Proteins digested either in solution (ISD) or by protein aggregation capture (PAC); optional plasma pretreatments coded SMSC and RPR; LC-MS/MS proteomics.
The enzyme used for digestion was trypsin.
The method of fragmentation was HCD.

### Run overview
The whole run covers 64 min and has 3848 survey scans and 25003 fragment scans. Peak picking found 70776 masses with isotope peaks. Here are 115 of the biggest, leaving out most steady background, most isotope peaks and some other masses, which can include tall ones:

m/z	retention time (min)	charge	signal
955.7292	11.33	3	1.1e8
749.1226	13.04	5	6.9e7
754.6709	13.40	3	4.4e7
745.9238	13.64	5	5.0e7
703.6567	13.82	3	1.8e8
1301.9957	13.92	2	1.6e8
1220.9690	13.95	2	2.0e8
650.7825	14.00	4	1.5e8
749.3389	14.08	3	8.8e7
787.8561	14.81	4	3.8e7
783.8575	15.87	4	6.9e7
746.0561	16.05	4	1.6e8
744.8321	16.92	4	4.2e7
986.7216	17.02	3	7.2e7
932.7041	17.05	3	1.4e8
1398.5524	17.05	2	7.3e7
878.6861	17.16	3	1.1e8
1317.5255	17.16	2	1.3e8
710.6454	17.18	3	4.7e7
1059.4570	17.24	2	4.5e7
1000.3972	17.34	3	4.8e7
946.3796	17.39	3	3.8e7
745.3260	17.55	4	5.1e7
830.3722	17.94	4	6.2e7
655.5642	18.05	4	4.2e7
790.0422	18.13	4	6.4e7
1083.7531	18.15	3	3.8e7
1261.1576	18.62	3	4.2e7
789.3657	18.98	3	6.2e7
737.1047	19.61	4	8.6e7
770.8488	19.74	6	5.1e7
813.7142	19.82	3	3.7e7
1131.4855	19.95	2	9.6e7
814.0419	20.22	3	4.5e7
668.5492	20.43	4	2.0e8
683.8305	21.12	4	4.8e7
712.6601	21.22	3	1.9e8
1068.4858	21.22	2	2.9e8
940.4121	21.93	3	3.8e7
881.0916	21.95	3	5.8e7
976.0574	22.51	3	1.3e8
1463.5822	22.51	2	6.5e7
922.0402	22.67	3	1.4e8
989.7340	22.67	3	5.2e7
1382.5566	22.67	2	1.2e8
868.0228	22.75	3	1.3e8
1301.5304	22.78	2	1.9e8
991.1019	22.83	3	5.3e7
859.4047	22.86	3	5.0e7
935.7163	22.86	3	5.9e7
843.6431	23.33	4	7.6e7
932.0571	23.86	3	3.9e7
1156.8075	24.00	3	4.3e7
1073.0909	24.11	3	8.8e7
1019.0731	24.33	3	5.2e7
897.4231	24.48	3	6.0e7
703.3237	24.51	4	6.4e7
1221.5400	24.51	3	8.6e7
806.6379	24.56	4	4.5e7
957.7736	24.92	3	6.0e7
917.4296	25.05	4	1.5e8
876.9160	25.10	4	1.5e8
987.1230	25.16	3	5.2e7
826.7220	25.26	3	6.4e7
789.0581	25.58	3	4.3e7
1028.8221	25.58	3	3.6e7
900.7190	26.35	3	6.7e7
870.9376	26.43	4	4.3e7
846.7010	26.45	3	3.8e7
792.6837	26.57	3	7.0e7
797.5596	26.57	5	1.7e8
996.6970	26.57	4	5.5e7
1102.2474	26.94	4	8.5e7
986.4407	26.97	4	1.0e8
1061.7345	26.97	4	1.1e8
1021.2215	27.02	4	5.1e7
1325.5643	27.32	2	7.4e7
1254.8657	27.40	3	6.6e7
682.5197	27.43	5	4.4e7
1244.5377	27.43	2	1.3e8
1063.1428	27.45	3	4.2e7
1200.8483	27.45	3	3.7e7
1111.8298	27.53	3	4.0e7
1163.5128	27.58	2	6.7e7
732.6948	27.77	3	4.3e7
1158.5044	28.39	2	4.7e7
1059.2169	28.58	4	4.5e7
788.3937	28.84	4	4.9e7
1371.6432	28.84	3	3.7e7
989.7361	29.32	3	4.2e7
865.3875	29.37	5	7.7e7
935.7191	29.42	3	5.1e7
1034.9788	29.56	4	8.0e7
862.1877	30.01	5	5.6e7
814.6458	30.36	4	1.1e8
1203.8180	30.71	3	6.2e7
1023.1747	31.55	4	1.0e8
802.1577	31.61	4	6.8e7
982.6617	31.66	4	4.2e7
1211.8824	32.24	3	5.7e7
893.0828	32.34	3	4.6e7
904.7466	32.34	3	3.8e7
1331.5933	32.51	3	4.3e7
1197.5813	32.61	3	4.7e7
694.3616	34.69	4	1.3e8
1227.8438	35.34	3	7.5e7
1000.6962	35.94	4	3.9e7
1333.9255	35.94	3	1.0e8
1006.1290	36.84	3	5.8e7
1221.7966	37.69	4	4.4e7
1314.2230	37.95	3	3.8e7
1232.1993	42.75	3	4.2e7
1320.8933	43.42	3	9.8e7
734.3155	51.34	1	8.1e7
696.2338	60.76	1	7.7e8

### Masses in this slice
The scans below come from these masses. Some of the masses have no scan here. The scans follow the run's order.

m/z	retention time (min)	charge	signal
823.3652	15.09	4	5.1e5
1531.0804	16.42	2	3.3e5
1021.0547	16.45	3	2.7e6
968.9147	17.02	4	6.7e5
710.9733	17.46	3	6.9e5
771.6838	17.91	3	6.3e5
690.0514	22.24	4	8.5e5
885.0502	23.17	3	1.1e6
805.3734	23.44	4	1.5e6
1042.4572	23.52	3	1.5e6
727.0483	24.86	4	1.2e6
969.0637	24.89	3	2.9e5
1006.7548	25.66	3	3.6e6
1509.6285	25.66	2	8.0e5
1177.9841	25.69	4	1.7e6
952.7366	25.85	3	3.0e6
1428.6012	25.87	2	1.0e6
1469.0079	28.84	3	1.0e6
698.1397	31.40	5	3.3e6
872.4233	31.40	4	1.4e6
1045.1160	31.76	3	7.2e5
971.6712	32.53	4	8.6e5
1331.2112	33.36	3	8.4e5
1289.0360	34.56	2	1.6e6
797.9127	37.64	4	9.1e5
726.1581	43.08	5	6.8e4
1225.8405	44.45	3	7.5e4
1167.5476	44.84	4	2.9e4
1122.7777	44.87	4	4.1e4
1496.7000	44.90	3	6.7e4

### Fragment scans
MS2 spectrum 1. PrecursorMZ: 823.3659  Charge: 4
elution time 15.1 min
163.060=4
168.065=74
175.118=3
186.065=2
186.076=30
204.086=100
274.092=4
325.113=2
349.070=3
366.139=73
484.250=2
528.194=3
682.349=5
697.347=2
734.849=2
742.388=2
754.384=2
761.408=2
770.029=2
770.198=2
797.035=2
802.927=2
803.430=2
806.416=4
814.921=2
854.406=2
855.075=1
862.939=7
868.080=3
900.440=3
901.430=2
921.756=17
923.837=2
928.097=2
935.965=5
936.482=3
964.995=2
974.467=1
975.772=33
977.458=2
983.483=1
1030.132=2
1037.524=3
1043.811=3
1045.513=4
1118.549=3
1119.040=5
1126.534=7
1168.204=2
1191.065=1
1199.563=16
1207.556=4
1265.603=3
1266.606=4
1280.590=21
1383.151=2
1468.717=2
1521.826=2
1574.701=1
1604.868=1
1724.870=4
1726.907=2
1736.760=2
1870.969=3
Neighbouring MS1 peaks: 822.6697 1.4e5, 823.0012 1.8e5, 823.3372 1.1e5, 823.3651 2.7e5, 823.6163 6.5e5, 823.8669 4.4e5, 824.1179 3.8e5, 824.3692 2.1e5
What it could be:
1. KKPN[+1768.6395]ATAEPTPPDR [probable]
Peak labels: 175.118: y1+; 484.250: y4+; 682.349: y6+; 983.483: y9+; 1265.603: y12+; 697.347: y13++; 168.065: HexNAc-2H2O oxonium; 186.076: HexNAc-H2O oxonium; 204.086: HexNAc oxonium; 366.139: HexHexNAc oxonium; 528.194: Hex2HexNAc oxonium; 761.408: Y0++; 862.939: Y1++; 935.965: Y1+Fuc++; 1037.524: Y2+Fuc++; 1045.513: Y3++; 1126.534: Y4++; 1207.556: Y5++; 1724.870: Y1+; 1266.606: y12+ iso1

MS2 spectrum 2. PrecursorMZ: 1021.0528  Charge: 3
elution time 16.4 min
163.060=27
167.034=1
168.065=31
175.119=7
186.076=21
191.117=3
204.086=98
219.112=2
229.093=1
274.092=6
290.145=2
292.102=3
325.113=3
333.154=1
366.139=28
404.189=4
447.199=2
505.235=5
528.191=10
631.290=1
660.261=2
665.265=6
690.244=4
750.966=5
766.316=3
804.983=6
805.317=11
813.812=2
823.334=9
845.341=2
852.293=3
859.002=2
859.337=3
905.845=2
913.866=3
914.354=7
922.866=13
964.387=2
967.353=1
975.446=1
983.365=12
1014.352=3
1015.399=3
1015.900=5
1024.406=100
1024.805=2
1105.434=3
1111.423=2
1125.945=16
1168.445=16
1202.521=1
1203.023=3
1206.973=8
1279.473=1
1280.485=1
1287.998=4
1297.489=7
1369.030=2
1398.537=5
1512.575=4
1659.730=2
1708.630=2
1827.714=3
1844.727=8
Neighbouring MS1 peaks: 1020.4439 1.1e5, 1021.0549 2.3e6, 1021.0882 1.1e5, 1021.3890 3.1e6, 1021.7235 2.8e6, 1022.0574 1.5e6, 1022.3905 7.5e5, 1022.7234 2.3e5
What it could be:
1. FANNTEGQC[+57.0215]GTC[+57.0215]TNDR plus an N-glycan near 1216 Da; its composition is open [probable]
Peak labels: 175.119: y1+; 290.145: y2+; 404.189: y3+; 505.235: y4+; 665.265: y5+; 766.316: y6+; 823.334: y7+; 983.365: y8+; 1111.423: y9+; 1168.445: y10+; 1297.489: y11+; 1398.537: y12+; 1512.575: y13+; 813.812: y14++; 219.112: b2+; 333.154: b3+; 447.199: b4+; 805.317: y7-H2O+; 1279.473: y11-H2O+; 660.261: b6-NH3+; 845.341: b8-NH3+; 191.117: a2+; 168.065: HexNAc-2H2O oxonium; 186.076: HexNAc-H2O oxonium; 204.086: HexNAc oxonium; 366.139: HexHexNAc oxonium; 528.191: Hex2HexNAc oxonium; 750.966: Y2+++; 804.983: Y3+++; 859.002: Y4+++; 922.866: Y0++; 1024.406: Y1++; 1125.945: Y2++; 1206.973: Y3++; 1287.998: Y4++; 1369.030: Y5++; 1844.727: Y0+; 229.093: int NN; 859.337: Y4+++ iso1; 1280.485: y11-H2O+ iso1

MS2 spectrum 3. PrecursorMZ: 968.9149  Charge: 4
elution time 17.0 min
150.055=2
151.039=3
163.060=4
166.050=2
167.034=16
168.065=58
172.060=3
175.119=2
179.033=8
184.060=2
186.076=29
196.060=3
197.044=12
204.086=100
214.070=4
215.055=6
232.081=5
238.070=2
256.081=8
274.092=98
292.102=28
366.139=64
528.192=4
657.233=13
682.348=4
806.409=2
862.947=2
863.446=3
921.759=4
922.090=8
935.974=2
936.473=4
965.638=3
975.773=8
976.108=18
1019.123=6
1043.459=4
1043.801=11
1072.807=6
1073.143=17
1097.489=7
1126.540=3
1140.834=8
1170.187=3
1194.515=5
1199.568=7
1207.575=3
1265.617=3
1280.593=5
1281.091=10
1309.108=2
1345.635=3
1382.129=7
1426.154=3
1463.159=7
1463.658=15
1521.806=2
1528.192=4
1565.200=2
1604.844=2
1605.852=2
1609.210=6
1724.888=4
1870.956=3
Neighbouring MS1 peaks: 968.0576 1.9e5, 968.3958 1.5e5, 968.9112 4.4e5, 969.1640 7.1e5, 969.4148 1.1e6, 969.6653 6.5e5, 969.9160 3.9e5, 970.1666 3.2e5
What it could be:
1. KKPN[+2350.8304]ATAEPTPPDR [probable]
Peak labels: 175.119: y1+; 682.348: y6+; 1265.617: y12+; 168.065: HexNAc-2H2O oxonium; 186.076: HexNAc-H2O oxonium; 204.086: HexNAc oxonium; 274.092: NeuAc-H2O oxonium; 292.102: NeuAc oxonium; 366.139: HexHexNAc oxonium; 528.192: Hex2HexNAc oxonium; 657.233: HexHexNAcNeuAc oxonium; 862.947: Y1++; 935.974: Y1+Fuc++; 1126.540: Y4++; 1207.575: Y5++; 1521.806: Y0+; 1724.888: Y1+; 1870.956: Y1+Fuc+; 863.446: Y1++ iso1; 936.473: Y1+Fuc++ iso1

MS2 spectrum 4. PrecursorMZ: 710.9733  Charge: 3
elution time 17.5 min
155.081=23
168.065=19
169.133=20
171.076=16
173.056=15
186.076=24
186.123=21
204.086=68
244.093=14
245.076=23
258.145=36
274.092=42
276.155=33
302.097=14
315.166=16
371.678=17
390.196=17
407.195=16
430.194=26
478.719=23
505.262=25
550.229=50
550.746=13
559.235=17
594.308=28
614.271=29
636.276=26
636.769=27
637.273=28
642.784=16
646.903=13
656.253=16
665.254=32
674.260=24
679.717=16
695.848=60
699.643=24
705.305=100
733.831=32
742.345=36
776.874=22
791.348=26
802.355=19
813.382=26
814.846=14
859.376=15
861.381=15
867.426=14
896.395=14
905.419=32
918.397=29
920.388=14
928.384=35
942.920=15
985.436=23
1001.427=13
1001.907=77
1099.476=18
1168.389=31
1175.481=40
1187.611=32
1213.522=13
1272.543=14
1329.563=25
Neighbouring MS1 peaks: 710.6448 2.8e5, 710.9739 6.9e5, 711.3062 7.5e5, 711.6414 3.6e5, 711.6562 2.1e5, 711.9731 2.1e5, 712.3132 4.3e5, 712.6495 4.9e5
What it could be:
1. KGEDEDKGPPC[+57.0215]GPVN[+0.9840]C[+57.0215]NEK [confident]
Peak labels: 276.155: y2+; 390.196: y3+; 550.229: y4+; 665.254: y5+; 861.381: y7+; 918.397: y8+; 1175.481: y10+; 1272.543: y11+; 636.769: y11++; 1329.563: y12+; 1001.907: y18++; 186.123: b2+; 315.166: b3+; 430.194: b4+; 559.235: b5+; 674.260: b6+; 802.355: b7+; 859.376: b8+; 478.719: b9++; 1213.522: b11+; 733.831: b14++; 791.348: b15++; 928.384: b17++; 258.145: y2-H2O+; 656.253: b6-H2O+; 705.305: precursor-NH3+++; 155.081: int GP; 244.093: int NE; 245.076: int ED; 302.097: int GED; 637.273: y11++ iso1

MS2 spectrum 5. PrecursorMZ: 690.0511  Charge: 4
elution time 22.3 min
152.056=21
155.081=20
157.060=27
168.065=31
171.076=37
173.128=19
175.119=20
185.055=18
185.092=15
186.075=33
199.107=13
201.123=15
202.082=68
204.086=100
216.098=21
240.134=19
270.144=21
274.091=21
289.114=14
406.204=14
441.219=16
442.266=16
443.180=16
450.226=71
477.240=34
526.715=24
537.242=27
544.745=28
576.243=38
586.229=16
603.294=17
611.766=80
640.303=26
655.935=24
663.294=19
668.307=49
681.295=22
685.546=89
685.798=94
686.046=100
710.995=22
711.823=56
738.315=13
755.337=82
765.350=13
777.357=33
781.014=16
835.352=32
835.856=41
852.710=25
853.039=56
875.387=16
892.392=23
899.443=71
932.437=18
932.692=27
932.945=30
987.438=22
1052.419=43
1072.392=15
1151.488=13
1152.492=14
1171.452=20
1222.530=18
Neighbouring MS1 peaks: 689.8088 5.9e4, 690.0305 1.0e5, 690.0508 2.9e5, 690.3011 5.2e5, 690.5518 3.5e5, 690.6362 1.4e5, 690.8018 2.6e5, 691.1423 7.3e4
What it could be:
1. SNSQKPETDTC[+57.0215]SSLAVC[+57.0215]DHYASGSR [confident]
Peak labels: 175.119: y1+; 406.204: y4+; 477.240: y5+; 640.303: y6+; 777.357: y7+; 892.392: y8+; 1052.419: y9+; 526.715: y9++; 1151.488: y10+; 576.243: y10++; 1222.530: y11+; 611.766: y11++; 668.307: y12++; 711.823: y13++; 755.337: y14++; 835.352: y15++; 738.315: y20+++; 781.014: y21+++; 852.710: y23+++; 202.082: b2+; 289.114: b3+; 987.438: b9+; 544.745: b10++; 185.055: b2-NH3+; 685.546: precursor-H2O++++; 685.798: precursor-NH3++++; 173.128: int SL-CO; 201.123: int SL; 216.098: int SQ; 443.180: int PETD; 686.046: precursor-NH3++++ iso1; 835.856: y15++ iso1; 853.039: y23+++ iso1; 1152.492: y10+ iso1

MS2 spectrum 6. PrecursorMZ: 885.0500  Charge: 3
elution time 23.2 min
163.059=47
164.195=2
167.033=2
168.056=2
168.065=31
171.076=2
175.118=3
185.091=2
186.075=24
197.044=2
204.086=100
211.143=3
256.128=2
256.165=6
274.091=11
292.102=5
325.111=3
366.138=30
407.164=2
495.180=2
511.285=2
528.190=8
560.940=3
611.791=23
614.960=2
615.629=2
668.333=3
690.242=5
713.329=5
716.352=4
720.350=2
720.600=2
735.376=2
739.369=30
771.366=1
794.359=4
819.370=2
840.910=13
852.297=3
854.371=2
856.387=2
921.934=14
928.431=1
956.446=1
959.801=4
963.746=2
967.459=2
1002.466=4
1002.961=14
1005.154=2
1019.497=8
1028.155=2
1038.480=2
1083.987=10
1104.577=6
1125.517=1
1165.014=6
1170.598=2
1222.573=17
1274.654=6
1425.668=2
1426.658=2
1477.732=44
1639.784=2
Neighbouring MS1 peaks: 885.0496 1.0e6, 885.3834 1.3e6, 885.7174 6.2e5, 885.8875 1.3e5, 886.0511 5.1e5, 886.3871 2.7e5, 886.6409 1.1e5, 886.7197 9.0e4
What it could be: unassigned

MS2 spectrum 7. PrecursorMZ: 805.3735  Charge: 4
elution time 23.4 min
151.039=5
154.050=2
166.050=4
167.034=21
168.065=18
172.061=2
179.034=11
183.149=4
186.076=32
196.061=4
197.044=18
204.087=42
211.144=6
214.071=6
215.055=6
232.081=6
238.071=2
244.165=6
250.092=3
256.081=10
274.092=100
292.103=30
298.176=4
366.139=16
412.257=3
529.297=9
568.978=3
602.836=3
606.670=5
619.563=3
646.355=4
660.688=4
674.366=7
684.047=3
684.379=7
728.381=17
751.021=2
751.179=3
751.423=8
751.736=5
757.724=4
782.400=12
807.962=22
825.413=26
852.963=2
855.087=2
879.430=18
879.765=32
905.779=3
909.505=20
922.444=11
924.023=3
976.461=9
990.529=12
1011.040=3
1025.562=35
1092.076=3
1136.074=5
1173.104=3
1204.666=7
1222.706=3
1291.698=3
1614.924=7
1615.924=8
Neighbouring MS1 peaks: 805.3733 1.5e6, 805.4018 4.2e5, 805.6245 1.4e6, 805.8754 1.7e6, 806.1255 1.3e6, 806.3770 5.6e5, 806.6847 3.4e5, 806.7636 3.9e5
What it could be:
1. IPLSPEVTHTKPAPK + O-linked sugar of composition HexNAc2Hex2NeuAc3 (+1603.551 Da) (site open) [probable]
Peak labels: 244.165: y2+; 412.257: y4+; 1204.666: y11+; 602.836: y11++; 1291.698: y12+; 646.355: y12++; 751.423: y14++; 211.144: b2+; 298.176: y3-NH3+; 183.149: a2+; 168.065: HexNAc-2H2O oxonium; 186.076: HexNAc-H2O oxonium; 204.087: HexNAc oxonium; 274.092: NeuAc-H2O oxonium; 292.103: NeuAc oxonium; 366.139: HexHexNAc oxonium; 606.670: Y1+++; 807.962: Y0++; 909.505: Y1++; 1614.924: Y0+; 1615.924: Y0+ iso1

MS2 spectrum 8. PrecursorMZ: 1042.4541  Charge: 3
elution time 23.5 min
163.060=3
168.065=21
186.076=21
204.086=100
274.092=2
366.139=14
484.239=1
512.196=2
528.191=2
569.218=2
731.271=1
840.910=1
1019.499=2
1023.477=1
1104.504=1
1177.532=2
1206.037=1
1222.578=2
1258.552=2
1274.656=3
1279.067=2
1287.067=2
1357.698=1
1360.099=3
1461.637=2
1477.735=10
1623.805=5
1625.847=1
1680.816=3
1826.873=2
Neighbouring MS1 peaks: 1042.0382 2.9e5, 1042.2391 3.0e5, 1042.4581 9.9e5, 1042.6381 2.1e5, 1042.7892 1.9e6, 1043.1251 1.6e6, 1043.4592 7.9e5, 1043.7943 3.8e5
What it could be: none found

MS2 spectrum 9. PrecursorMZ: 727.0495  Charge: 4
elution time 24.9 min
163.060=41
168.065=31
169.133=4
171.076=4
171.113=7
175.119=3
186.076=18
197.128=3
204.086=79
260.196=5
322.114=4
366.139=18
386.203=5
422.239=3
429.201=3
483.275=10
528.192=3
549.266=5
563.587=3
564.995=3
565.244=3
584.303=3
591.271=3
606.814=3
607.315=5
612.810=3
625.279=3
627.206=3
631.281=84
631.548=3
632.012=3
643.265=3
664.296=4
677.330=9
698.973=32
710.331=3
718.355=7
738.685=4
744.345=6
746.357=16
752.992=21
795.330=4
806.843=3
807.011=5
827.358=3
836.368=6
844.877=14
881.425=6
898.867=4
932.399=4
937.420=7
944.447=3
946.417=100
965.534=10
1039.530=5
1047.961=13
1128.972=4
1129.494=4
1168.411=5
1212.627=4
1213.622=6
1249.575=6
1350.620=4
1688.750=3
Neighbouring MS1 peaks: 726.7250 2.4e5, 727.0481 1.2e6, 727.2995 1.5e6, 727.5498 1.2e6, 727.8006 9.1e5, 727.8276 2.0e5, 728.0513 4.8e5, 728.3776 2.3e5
What it could be:
1. SN[+1216.4229]HTGFLHMDC[+57.0215]EIK [probable]
Peak labels: 260.196: y2+; 549.266: y4+; 664.296: y5+; 795.330: y6+; 932.399: y7+; 1249.575: y10+; 625.279: y10++; 1350.620: y11+; 744.345: y12++; 322.114: b3-NH3+; 168.065: HexNAc-2H2O oxonium; 186.076: HexNAc-H2O oxonium; 204.086: HexNAc oxonium; 366.139: HexHexNAc oxonium; 528.192: Hex2HexNAc oxonium; 563.587: Y0+++; 564.995: Y3++++; 631.281: Y1+++; 698.973: Y2+++; 752.992: Y3+++; 807.011: Y4+++; 844.877: Y0++; 946.417: Y1++; 1047.961: Y2++; 1128.972: Y3++; 1688.750: Y0+; 565.244: Y3++++ iso1

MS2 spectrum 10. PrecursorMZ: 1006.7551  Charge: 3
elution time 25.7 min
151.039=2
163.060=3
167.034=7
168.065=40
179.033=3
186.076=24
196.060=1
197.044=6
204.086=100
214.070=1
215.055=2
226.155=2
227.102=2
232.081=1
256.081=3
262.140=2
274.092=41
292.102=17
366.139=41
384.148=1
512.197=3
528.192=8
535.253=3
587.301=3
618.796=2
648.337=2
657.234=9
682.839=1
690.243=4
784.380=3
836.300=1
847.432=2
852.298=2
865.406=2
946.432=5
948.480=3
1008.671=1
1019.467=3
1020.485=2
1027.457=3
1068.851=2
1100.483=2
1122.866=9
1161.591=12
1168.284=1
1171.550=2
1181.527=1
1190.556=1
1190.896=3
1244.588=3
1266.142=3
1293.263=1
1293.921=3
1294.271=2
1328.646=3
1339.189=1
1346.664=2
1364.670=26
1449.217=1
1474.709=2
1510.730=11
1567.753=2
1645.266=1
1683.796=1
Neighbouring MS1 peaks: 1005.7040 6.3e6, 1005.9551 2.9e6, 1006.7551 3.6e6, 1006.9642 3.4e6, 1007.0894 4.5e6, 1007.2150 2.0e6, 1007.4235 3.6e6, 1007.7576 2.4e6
What it could be:
1. N[+1856.6556]VTAQIC[+57.0215]IDK [probable]
Peak labels: 262.140: y2+; 535.253: y4+; 648.337: y5+; 847.432: y7+; 948.480: y8+; 168.065: HexNAc-2H2O oxonium; 186.076: HexNAc-H2O oxonium; 204.086: HexNAc oxonium; 274.092: NeuAc-H2O oxonium; 292.102: NeuAc oxonium; 366.139: HexHexNAc oxonium; 512.197: HexHexNAcFuc oxonium; 528.192: Hex2HexNAc oxonium; 657.234: HexHexNAcNeuAc oxonium; 682.839: Y1++; 784.380: Y2++; 865.406: Y3++; 946.432: Y4++; 1027.457: Y5++; 1161.591: Y0+; 1364.670: Y1+; 1510.730: Y1+Fuc+; 1567.753: Y2+

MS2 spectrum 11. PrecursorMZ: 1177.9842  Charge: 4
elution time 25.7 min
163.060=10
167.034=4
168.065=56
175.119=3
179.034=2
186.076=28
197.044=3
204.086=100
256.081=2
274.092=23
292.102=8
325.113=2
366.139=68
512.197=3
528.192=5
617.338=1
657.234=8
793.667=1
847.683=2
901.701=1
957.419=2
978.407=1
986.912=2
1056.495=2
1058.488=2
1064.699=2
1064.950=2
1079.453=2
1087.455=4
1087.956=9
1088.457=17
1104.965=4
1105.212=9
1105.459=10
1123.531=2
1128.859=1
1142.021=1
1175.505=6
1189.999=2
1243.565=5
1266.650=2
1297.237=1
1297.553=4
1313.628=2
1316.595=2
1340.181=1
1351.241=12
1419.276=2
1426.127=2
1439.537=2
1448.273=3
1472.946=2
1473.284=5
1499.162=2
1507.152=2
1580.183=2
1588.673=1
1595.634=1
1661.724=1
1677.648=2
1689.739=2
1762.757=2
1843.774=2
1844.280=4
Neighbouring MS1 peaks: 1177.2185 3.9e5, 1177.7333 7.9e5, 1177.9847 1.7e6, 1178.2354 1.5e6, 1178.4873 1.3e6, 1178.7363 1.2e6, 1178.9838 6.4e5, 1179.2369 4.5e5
What it could be:
1. WPAEKEN[+2424.8671]DTGVVHQVEEC[+57.0215]R at M+1 [probable]
Peak labels: 175.119: y1+; 957.419: y7+; 1056.495: y8+; 1313.628: y11+; 168.065: HexNAc-2H2O oxonium; 186.076: HexNAc-H2O oxonium; 204.086: HexNAc oxonium; 274.092: NeuAc-H2O oxonium; 292.102: NeuAc oxonium; 366.139: HexHexNAc oxonium; 512.197: HexHexNAcFuc oxonium; 528.192: Hex2HexNAc oxonium; 657.234: HexHexNAcNeuAc oxonium; 1142.021: Y0++; 1243.565: Y1++; 1316.595: Y1+Fuc++; 1426.127: Y3++; 1507.152: Y4++

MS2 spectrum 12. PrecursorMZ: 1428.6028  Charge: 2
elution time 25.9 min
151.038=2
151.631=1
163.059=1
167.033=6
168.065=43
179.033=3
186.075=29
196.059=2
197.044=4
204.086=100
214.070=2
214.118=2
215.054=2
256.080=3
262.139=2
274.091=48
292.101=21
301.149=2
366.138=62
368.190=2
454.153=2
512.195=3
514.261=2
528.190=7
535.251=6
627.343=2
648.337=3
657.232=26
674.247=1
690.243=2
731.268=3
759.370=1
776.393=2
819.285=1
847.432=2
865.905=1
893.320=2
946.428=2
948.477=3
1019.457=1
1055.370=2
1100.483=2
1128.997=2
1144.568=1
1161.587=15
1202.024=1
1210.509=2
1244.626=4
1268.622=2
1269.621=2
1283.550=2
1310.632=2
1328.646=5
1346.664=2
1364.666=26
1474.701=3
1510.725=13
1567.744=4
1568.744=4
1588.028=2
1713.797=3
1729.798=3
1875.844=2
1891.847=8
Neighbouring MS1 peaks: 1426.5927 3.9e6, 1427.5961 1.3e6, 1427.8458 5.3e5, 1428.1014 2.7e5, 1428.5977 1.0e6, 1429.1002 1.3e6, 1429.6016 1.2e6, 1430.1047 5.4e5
What it could be:
1. N[+1694.6027]VTAQIC[+57.0215]IDK [probable]
Peak labels: 262.139: y2+; 535.251: y4+; 648.337: y5+; 776.393: y6+; 847.432: y7+; 948.477: y8+; 214.118: b2+; 514.261: b5+; 627.343: b6+; 759.370: y6-NH3+; 368.190: b4-H2O+; 168.065: HexNAc-2H2O oxonium; 186.075: HexNAc-H2O oxonium; 204.086: HexNAc oxonium; 274.091: NeuAc-H2O oxonium; 292.101: NeuAc oxonium; 366.138: HexHexNAc oxonium; 512.195: HexHexNAcFuc oxonium; 528.190: Hex2HexNAc oxonium; 657.232: HexHexNAcNeuAc oxonium; 946.428: Y4++; 1161.587: Y0+; 1364.666: Y1+; 1510.725: Y1+Fuc+; 1567.744: Y2+; 1713.797: Y2+Fuc+; 1729.798: Y3+; 1891.847: Y4+; 301.149: int TAQ; 1568.744: Y2+ iso1

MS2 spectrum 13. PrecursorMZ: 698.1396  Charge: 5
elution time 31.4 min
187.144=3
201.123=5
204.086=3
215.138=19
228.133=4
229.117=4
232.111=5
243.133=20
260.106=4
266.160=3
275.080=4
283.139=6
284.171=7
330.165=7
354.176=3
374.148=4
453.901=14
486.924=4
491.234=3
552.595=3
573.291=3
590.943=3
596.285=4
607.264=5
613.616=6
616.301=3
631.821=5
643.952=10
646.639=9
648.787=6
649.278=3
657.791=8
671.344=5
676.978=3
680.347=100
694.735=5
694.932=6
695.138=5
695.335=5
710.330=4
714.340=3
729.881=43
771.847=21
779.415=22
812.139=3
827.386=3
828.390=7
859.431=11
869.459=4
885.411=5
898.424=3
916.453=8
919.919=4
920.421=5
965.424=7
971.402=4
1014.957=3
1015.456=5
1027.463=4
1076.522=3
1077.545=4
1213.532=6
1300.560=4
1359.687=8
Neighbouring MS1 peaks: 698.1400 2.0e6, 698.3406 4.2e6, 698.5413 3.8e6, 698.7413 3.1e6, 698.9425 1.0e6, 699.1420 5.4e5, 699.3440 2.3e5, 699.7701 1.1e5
What it could be:
1. IESSSSHVAEGETLDLNC[+57.0215]VVPGQAHAQVTWHK [confident]
Peak labels: 284.171: y2+; 869.459: y7+; 1077.545: y9+; 631.821: y11++; 1359.687: y12+; 680.347: y12++; 453.901: y12+++; 729.881: y13++; 486.924: y13+++; 779.415: y14++; 859.431: y15++; 573.291: y15+++; 916.453: y16++; 243.133: b2+; 330.165: b3+; 827.386: b8+; 898.424: b9+; 1027.463: b10+; 1213.532: b12+; 607.264: b12++; 657.791: b13++; 714.340: b14++; 771.847: b15++; 828.390: b16++; 885.411: b17++; 965.424: b18++; 1014.957: b19++; 266.160: y2-H2O+; 671.344: y12-H2O++; 648.787: b13-H2O++; 215.138: a2+; 694.735: precursor-NH3^5; 201.123: int VT; 228.133: int LN; 229.117: int LD; 232.111: int C[+57.0215]V-CO; 260.106: int C[+57.0215]V; 275.080: int NC[+57.0215]; 283.139: int PGQ; 354.176: int PGQA; 374.148: int NC[+57.0215]V; 491.234: int PGQAH; 694.932: precursor-NH3^5 iso1; 695.138: precursor-NH3^5 iso2; 695.335: precursor-NH3^5 iso3; 1015.456: b19++ iso1

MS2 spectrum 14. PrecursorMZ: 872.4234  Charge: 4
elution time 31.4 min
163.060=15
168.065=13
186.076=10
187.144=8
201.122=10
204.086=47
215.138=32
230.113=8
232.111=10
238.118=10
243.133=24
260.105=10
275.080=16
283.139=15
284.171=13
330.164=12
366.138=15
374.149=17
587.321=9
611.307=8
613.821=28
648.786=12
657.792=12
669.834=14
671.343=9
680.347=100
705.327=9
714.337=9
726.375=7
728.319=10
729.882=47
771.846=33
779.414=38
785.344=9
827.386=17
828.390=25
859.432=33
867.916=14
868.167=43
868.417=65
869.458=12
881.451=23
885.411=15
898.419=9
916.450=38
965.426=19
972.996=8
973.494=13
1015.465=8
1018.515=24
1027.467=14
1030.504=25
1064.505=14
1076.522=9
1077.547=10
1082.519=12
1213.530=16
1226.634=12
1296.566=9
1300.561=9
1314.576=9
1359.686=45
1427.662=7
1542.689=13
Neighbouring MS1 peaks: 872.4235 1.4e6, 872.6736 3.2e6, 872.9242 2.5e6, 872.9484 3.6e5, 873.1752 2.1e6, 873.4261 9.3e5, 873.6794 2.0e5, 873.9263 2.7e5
Same neutral mass as scan 13, at another charge and at about the same time. Shared peaks include scan 13's y7+, y9+, y12+, y12++, y13++, y14++, y15++ and y16++.
What it could be:
1. IESSSSHVAEGETLDLNC[+57.0215]VVPGQAHAQVTWHK [confident]
Peak labels: 284.171: y2+; 869.458: y7+; 1077.547: y9+; 1359.686: y12+; 680.347: y12++; 729.882: y13++; 779.414: y14++; 859.432: y15++; 916.450: y16++; 611.307: y16+++; 972.996: y17++; 1030.504: y18++; 243.133: b2+; 330.164: b3+; 728.319: b7+; 827.386: b8+; 898.419: b9+; 1027.467: b10+; 1213.530: b12+; 1314.576: b13+; 657.792: b13++; 1427.662: b14+; 714.337: b14++; 1542.689: b15+; 771.846: b15++; 828.390: b16++; 885.411: b17++; 965.426: b18++; 671.343: y12-H2O++; 1296.566: b13-H2O+; 648.786: b13-H2O++; 705.327: b14-H2O++; 215.138: a2+; 867.916: precursor-H2O++++; 868.167: precursor-NH3++++; 201.122: int VT; 232.111: int C[+57.0215]V-CO; 260.105: int C[+57.0215]V; 275.080: int NC[+57.0215]; 283.139: int PGQ; 374.149: int NC[+57.0215]V; 868.417: precursor-NH3++++ iso1; 973.494: y17++ iso1

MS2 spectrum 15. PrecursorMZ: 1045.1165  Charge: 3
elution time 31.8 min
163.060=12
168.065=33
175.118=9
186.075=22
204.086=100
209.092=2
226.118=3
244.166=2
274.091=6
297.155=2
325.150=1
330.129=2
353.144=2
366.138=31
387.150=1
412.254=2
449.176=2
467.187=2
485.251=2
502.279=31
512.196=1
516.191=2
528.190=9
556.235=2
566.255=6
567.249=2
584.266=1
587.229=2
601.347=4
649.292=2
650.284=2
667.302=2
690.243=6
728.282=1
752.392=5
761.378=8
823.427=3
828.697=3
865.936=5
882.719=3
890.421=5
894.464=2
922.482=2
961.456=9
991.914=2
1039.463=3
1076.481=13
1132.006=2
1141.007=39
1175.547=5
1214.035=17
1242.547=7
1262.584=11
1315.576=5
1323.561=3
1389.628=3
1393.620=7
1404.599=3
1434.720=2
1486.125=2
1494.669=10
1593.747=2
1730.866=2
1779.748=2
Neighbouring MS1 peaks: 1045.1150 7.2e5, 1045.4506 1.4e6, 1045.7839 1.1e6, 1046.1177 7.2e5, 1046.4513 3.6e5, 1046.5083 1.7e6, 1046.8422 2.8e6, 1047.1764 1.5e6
What it could be:
1. EPGSNVTMSVDAEC[+57.0215]VPMVR plus an N-glycan near 1054 Da; its composition is open, taking the precursor as the M+1 isotope peak [probable]
Peak labels: 175.118: y1+; 502.279: y4+; 601.347: y5+; 761.378: y6+; 890.421: y7+; 961.456: y8+; 1076.481: y9+; 1175.547: y10+; 1262.584: y11+; 1393.620: y12+; 1494.669: y13+; 1593.747: y14+; 584.266: b6+; 485.251: y4-NH3+; 209.092: b2-H2O+; 353.144: b4-H2O+; 467.187: b5-H2O+; 566.255: b6-H2O+; 667.302: b7-H2O+; 168.065: HexNAc-2H2O oxonium; 186.075: HexNAc-H2O oxonium; 204.086: HexNAc oxonium; 366.138: HexHexNAc oxonium; 528.190: Hex2HexNAc oxonium; 828.697: Y2+++; 882.719: Y3+++; 1039.463: Y0++; 1141.007: Y1++; 1242.547: Y2++; 1323.561: Y3++; 1404.599: Y4++

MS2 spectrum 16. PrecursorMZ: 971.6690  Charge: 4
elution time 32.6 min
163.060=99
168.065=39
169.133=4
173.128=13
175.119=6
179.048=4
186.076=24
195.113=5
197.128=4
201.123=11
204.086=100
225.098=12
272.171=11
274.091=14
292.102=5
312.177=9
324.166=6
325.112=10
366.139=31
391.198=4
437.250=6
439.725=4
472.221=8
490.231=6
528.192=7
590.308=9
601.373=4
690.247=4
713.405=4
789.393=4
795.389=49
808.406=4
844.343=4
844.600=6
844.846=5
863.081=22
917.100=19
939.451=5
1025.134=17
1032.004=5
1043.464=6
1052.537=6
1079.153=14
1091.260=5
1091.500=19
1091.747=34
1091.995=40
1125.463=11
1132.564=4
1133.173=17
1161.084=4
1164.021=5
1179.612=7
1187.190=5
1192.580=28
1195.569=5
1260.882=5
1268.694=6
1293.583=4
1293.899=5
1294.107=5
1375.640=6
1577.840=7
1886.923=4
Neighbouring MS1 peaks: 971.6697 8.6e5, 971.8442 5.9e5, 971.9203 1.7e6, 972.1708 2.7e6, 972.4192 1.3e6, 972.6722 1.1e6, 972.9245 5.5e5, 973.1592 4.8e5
What it could be:
1. HSVLWNAMIHPLC[+57.0215]NM[+15.9949]TLK with an N-glycan of about 1703 Da, composition not settled [probable]
Peak labels: 225.098: b2+; 324.166: b3+; 437.250: b4+; 808.406: b7+; 939.451: b8+; 1052.537: b9+; 168.065: HexNAc-2H2O oxonium; 186.076: HexNAc-H2O oxonium; 204.086: HexNAc oxonium; 366.139: HexHexNAc oxonium; 528.192: Hex2HexNAc oxonium; 795.389: Y1+++; 863.081: Y2+++; 917.100: Y3+++; 1025.134: Y5+++; 1192.580: Y1++; 1294.107: Y2++

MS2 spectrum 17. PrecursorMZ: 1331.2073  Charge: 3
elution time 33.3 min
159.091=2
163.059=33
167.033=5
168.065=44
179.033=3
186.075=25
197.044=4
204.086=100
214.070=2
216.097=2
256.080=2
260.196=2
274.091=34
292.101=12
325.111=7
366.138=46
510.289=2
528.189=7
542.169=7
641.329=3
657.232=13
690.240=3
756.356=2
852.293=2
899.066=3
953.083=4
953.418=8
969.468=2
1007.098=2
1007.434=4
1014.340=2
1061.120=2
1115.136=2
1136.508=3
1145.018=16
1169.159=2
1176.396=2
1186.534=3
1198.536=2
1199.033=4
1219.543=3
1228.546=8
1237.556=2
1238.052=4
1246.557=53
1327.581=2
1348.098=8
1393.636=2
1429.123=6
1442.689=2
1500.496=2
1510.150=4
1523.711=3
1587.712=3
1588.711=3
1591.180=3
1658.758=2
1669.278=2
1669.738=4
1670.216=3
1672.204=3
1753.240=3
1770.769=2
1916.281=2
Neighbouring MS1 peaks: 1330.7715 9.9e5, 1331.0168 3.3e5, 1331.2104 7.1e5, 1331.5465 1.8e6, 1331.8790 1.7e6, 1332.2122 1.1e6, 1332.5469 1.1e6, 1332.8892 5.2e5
What it could be:
1. NTTWQAGHNFYNVDMSYLK carrying about 1703 Da of N-glycan of unsettled composition [probable]
Peak labels: 260.196: y2+; 510.289: y4+; 641.329: y5+; 756.356: y6+; 969.468: y8+; 1393.636: y11+; 1587.712: y13+; 1658.758: y14+; 216.097: b2+; 168.065: HexNAc-2H2O oxonium; 186.075: HexNAc-H2O oxonium; 204.086: HexNAc oxonium; 366.138: HexHexNAc oxonium; 528.189: Hex2HexNAc oxonium; 899.066: Y2+++; 953.083: Y3+++; 1007.098: Y4+++; 1061.120: Y5+++; 1145.018: Y0++; 1246.557: Y1++; 1348.098: Y2++; 1429.123: Y3++; 1510.150: Y4++; 1591.180: Y5++; 159.091: Imm-W; 953.418: Y3+++ iso1; 1007.434: Y4+++ iso1; 1588.711: y13+ iso1

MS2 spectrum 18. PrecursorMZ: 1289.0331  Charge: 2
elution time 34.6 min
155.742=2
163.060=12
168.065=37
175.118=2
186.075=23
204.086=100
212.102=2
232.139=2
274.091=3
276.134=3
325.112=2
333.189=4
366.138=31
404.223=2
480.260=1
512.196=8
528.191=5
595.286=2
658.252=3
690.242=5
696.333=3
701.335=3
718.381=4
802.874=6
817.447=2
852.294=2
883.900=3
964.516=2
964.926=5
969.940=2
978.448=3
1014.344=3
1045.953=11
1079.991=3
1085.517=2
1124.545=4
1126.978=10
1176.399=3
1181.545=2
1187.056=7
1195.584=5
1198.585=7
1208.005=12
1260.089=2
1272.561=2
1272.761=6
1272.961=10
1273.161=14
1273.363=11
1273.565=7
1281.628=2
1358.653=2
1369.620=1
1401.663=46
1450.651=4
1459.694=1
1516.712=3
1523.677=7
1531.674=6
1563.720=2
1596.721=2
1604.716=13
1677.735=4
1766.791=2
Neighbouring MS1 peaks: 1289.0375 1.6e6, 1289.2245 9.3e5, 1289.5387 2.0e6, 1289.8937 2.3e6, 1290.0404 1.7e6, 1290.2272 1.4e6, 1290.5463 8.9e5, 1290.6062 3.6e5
What it could be:
1. FQNITDFWK plus an N-glycan near 1378 Da; its composition is open [probable]
Peak labels: 333.189: y2+; 480.260: y3+; 595.286: y4+; 696.333: y5+; 276.134: b2+; 168.065: HexNAc-2H2O oxonium; 186.075: HexNAc-H2O oxonium; 204.086: HexNAc oxonium; 366.138: HexHexNAc oxonium; 528.191: Hex2HexNAc oxonium; 802.874: Y2++; 883.900: Y3++; 964.926: Y4++; 1045.953: Y5++; 1198.585: Y0+; 1401.663: Y1+; 1766.791: Y3+

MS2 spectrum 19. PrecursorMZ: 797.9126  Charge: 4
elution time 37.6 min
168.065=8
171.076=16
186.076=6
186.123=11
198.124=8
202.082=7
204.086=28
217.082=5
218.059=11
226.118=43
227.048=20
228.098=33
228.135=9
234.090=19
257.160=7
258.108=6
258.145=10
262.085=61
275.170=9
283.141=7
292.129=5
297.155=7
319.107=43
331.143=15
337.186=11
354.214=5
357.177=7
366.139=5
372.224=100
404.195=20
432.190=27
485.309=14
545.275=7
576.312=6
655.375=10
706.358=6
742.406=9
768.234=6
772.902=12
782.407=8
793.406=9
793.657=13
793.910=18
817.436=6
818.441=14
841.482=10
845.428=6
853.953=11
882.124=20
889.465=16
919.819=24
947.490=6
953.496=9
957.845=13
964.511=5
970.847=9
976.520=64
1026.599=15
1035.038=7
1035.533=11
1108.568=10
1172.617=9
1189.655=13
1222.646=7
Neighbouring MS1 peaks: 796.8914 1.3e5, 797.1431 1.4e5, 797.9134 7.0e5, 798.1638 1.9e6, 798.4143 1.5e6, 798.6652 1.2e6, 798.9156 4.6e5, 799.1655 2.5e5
What it could be:
1. TC[+57.0215]GLINSVKFYQASTSELYGKVQEIPQK [confident]
Peak labels: 275.170: y2+; 372.224: y3+; 485.309: y4+; 742.406: y6+; 841.482: y7+; 1026.599: y9+; 1189.655: y10+; 853.953: y15++; 889.465: y16++; 953.496: y17++; 1035.038: y18++; 1108.568: y19++; 1172.617: y20++; 882.124: y23+++; 919.819: y24+++; 976.520: y26+++; 262.085: b2+; 319.107: b3+; 432.190: b4+; 545.275: b5+; 845.428: b8+; 706.358: b12++; 257.160: y2-H2O+; 258.145: y2-NH3+; 354.214: y3-H2O+; 234.090: a2+; 404.195: a4+; 793.406: precursor-H2O++++; 793.657: precursor-NH3++++; 186.123: int GK; 198.124: int PQ-CO; 202.082: int NS; 217.082: int SE; 218.059: int C[+57.0215]G; 226.118: int PQ; 228.135: int IN; 258.108: int QE; 292.129: int YQ; 331.143: int C[+57.0215]GL; 357.177: int VQE; 793.910: precursor-NH3++++ iso1; 1035.533: y18++ iso1

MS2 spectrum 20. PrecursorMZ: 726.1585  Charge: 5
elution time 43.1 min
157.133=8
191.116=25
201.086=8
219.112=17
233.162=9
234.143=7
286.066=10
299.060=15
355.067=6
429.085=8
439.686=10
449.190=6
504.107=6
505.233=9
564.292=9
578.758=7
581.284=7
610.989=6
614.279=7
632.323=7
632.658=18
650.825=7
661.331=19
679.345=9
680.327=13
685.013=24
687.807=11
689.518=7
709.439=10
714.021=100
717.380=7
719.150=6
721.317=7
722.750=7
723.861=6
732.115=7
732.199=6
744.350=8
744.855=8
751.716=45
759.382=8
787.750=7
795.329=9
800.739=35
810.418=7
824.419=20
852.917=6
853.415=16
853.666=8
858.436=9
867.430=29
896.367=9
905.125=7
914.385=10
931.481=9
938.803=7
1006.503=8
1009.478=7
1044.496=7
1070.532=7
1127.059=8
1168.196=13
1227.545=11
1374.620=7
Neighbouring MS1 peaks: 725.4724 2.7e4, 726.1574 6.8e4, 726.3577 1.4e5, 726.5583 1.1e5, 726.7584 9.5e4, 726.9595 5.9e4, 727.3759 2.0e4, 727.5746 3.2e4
What it could be:
1. FAGGDYTTTIEAFISASGRAIQGGTSHHLGQNFSK [probable]
Peak labels: 234.143: y2+; 680.327: y6+; 632.323: y18+++; 661.331: y19+++; 685.013: y20+++; 1070.532: y21++; 714.021: y21+++; 1127.059: y22++; 751.716: y22+++; 800.739: y23+++; 824.419: y24+++; 867.430: y25+++; 905.125: y26+++; 938.803: y27+++; 219.112: b2+; 914.385: b9+; 1227.545: b12+; 1374.620: b13+; 795.329: b8-H2O+; 896.367: b9-H2O+; 191.116: a2+; 722.750: precursor-NH3^5; 201.086: int EA

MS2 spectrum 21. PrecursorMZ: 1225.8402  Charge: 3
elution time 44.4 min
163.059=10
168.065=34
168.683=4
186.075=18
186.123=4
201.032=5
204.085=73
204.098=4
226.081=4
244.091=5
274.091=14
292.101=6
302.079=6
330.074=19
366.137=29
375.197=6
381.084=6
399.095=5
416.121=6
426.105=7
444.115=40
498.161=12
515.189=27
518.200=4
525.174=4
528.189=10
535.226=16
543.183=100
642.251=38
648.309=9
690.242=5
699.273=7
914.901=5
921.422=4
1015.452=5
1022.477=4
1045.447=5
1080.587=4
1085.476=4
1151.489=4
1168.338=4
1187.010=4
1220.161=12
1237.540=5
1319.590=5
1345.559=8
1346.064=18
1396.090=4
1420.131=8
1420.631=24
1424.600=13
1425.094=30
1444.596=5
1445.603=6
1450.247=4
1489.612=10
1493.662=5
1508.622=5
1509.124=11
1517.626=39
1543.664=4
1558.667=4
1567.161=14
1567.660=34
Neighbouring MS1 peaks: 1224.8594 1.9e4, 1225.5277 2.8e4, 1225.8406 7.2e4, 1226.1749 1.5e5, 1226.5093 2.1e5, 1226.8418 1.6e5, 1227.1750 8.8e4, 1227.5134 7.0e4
What it could be:
1. C[+39.9949]GENVVGEGTGC[+57.0215]TAMDQVFHVDC[+57.0215]FTC[+57.0215]IIC[+57.0215]NNK [likely]
Peak labels: 375.197: y3+; 535.226: y4+; 648.309: y5+; 921.422: y7+; 1022.477: y8+; 1444.596: y11+; 1543.664: y12+; 1085.476: y17++; 1345.559: y22++; 1396.090: y23++; 1424.600: y24++; 1517.626: y26++; 1567.161: y27++; 201.032: b2+; 330.074: b3+; 444.115: b4+; 543.183: b5+; 642.251: b6+; 699.273: b7+; 518.200: y4-NH3+; 1508.622: y26-H2O++; 1509.124: y26-NH3++; 426.105: b4-H2O+; 525.174: b5-H2O+; 302.079: a3+; 416.121: a4+; 515.189: a5+; 1220.161: precursor-NH3+++; 226.081: int EN-H2O; 244.091: int EN; 1346.064: y22++ iso1; 1425.094: y24++ iso1; 1445.603: y11+ iso1; 1567.660: y27++ iso1

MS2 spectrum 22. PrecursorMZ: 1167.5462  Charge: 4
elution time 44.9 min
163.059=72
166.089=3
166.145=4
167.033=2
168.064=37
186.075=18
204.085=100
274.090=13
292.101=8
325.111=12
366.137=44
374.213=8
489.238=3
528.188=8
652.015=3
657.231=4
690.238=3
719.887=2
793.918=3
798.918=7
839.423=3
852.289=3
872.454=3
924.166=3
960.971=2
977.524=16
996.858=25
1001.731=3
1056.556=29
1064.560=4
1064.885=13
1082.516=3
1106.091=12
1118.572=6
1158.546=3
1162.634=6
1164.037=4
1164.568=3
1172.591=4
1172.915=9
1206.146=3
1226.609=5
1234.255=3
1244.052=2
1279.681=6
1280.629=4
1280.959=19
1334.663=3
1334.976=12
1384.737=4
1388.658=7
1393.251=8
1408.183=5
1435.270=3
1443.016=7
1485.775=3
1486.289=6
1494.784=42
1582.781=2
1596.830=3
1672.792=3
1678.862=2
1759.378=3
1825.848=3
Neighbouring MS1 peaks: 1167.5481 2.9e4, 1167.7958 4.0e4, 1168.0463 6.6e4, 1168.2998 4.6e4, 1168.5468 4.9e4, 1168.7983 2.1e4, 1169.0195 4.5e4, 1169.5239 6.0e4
What it could be:
1. LNFSLVGTPLSAFGNLRPVLAEDAQR plus an N-glycan near 1882 Da; its composition is open [probable]
Peak labels: 374.213: y3+; 489.238: y4+; 719.887: y13++; 872.454: y16++; 977.524: y18++; 652.015: y18+++; 1056.556: y20++; 1106.091: y21++; 1162.634: y22++; 1206.146: y23++; 1279.681: y24++; 168.064: HexNAc-2H2O oxonium; 186.075: HexNAc-H2O oxonium; 204.085: HexNAc oxonium; 274.090: NeuAc-H2O oxonium; 292.101: NeuAc oxonium; 366.137: HexHexNAc oxonium; 528.188: Hex2HexNAc oxonium; 657.231: HexHexNAcNeuAc oxonium; 996.858: Y1+++; 1064.560: Y2+++; 1118.572: Y3+++; 1172.591: Y4+++; 1226.609: Y5+++; 1393.251: Y0++; 1494.784: Y1++; 1064.885: Y2+++ iso1; 1172.915: Y4+++ iso1

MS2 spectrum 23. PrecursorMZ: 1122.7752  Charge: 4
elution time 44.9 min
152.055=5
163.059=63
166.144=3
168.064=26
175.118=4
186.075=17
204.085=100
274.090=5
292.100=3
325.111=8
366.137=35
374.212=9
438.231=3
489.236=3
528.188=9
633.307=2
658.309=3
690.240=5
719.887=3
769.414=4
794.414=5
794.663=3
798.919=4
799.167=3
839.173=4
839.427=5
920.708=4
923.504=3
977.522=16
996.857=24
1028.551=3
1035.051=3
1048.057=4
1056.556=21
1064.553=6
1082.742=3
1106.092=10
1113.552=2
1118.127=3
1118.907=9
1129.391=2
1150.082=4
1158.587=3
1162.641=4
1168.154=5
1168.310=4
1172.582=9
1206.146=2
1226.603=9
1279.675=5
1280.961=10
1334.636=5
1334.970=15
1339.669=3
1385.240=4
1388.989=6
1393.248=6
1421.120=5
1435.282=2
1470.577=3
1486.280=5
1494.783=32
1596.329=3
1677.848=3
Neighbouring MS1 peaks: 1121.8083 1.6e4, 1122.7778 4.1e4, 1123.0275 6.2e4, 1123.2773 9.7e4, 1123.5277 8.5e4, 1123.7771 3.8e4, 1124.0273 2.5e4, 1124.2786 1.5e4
What it could be:
1. LNFSLVGTPLSAFGNLRPVLAEDAQR with an N-glycan of about 1703 Da, composition not settled [probable]
Peak labels: 175.118: y1+; 374.212: y3+; 489.236: y4+; 719.887: y13++; 977.522: y18++; 1056.556: y20++; 1106.092: y21++; 1162.641: y22++; 1206.146: y23++; 1279.675: y24++; 168.064: HexNAc-2H2O oxonium; 186.075: HexNAc-H2O oxonium; 204.085: HexNAc oxonium; 366.137: HexHexNAc oxonium; 528.188: Hex2HexNAc oxonium; 839.173: Y3++++; 996.857: Y1+++; 1064.553: Y2+++; 1172.582: Y4+++; 1226.603: Y5+++; 1393.248: Y0++; 1494.783: Y1++; 1596.329: Y2++; 839.427: Y3++++ iso1

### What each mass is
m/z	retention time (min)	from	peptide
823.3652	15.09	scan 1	KKPN[+1768.6395]ATAEPTPPDR
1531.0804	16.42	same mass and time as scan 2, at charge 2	FANNTEGQC[+57.0215]GTC[+57.0215]TNDR with an N-glycan of about 1216 Da, composition not settled
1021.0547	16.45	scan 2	FANNTEGQC[+57.0215]GTC[+57.0215]TNDR carrying about 1216 Da of N-glycan of unsettled composition
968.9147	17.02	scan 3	KKPN[+2350.8304]ATAEPTPPDR
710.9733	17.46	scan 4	KGEDEDKGPPC[+57.0215]GPVN[+0.9840]C[+57.0215]NEK
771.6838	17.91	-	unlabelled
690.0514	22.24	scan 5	SNSQKPETDTC[+57.0215]SSLAVC[+57.0215]DHYASGSR
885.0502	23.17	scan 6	unlabelled
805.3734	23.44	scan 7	IPLSPEVTHTKPAPK plus O-linked sugar of composition HexNAc2Hex2NeuAc3 (+1603.551 Da), site not determined
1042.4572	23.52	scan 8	unlabelled
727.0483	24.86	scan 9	SN[+1216.4229]HTGFLHMDC[+57.0215]EIK
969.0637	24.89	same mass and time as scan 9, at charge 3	SN[+1216.4229]HTGFLHMDC[+57.0215]EIK
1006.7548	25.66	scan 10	N[+1856.6556]VTAQIC[+57.0215]IDK
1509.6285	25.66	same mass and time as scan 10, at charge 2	N[+1856.6556]VTAQIC[+57.0215]IDK
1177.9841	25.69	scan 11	WPAEKEN[+2424.8671]DTGVVHQVEEC[+57.0215]R at M+1
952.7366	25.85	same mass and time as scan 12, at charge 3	N[+1694.6027]VTAQIC[+57.0215]IDK
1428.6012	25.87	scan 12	N[+1694.6027]VTAQIC[+57.0215]IDK
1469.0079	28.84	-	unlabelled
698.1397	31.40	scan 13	IESSSSHVAEGETLDLNC[+57.0215]VVPGQAHAQVTWHK
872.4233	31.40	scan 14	IESSSSHVAEGETLDLNC[+57.0215]VVPGQAHAQVTWHK
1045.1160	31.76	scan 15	EPGSNVTMSVDAEC[+57.0215]VPMVR plus an N-glycan near 1054 Da; its composition is open, taking the precursor as the M+1 isotope peak
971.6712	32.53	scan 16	HSVLWNAMIHPLC[+57.0215]NM[+15.9949]TLK with an N-glycan of about 1703 Da, composition not settled
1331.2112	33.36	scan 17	NTTWQAGHNFYNVDMSYLK plus an N-glycan near 1703 Da; its composition is open
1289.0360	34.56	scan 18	FQNITDFWK plus an N-glycan near 1378 Da; its composition is open
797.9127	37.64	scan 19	TC[+57.0215]GLINSVKFYQASTSELYGKVQEIPQK
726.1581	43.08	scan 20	FAGGDYTTTIEAFISASGRAIQGGTSHHLGQNFSK
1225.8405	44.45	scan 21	C[+39.9949]GENVVGEGTGC[+57.0215]TAMDQVFHVDC[+57.0215]FTC[+57.0215]IIC[+57.0215]NNK (uncertain)
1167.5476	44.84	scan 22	LNFSLVGTPLSAFGNLRPVLAEDAQR carrying about 1882 Da of N-glycan of unsettled composition
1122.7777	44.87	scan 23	LNFSLVGTPLSAFGNLRPVLAEDAQR plus an N-glycan near 1703 Da; its composition is open
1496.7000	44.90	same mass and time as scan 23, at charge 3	LNFSLVGTPLSAFGNLRPVLAEDAQR, glycosylated (about 1703 Da of glycan, composition uncertain)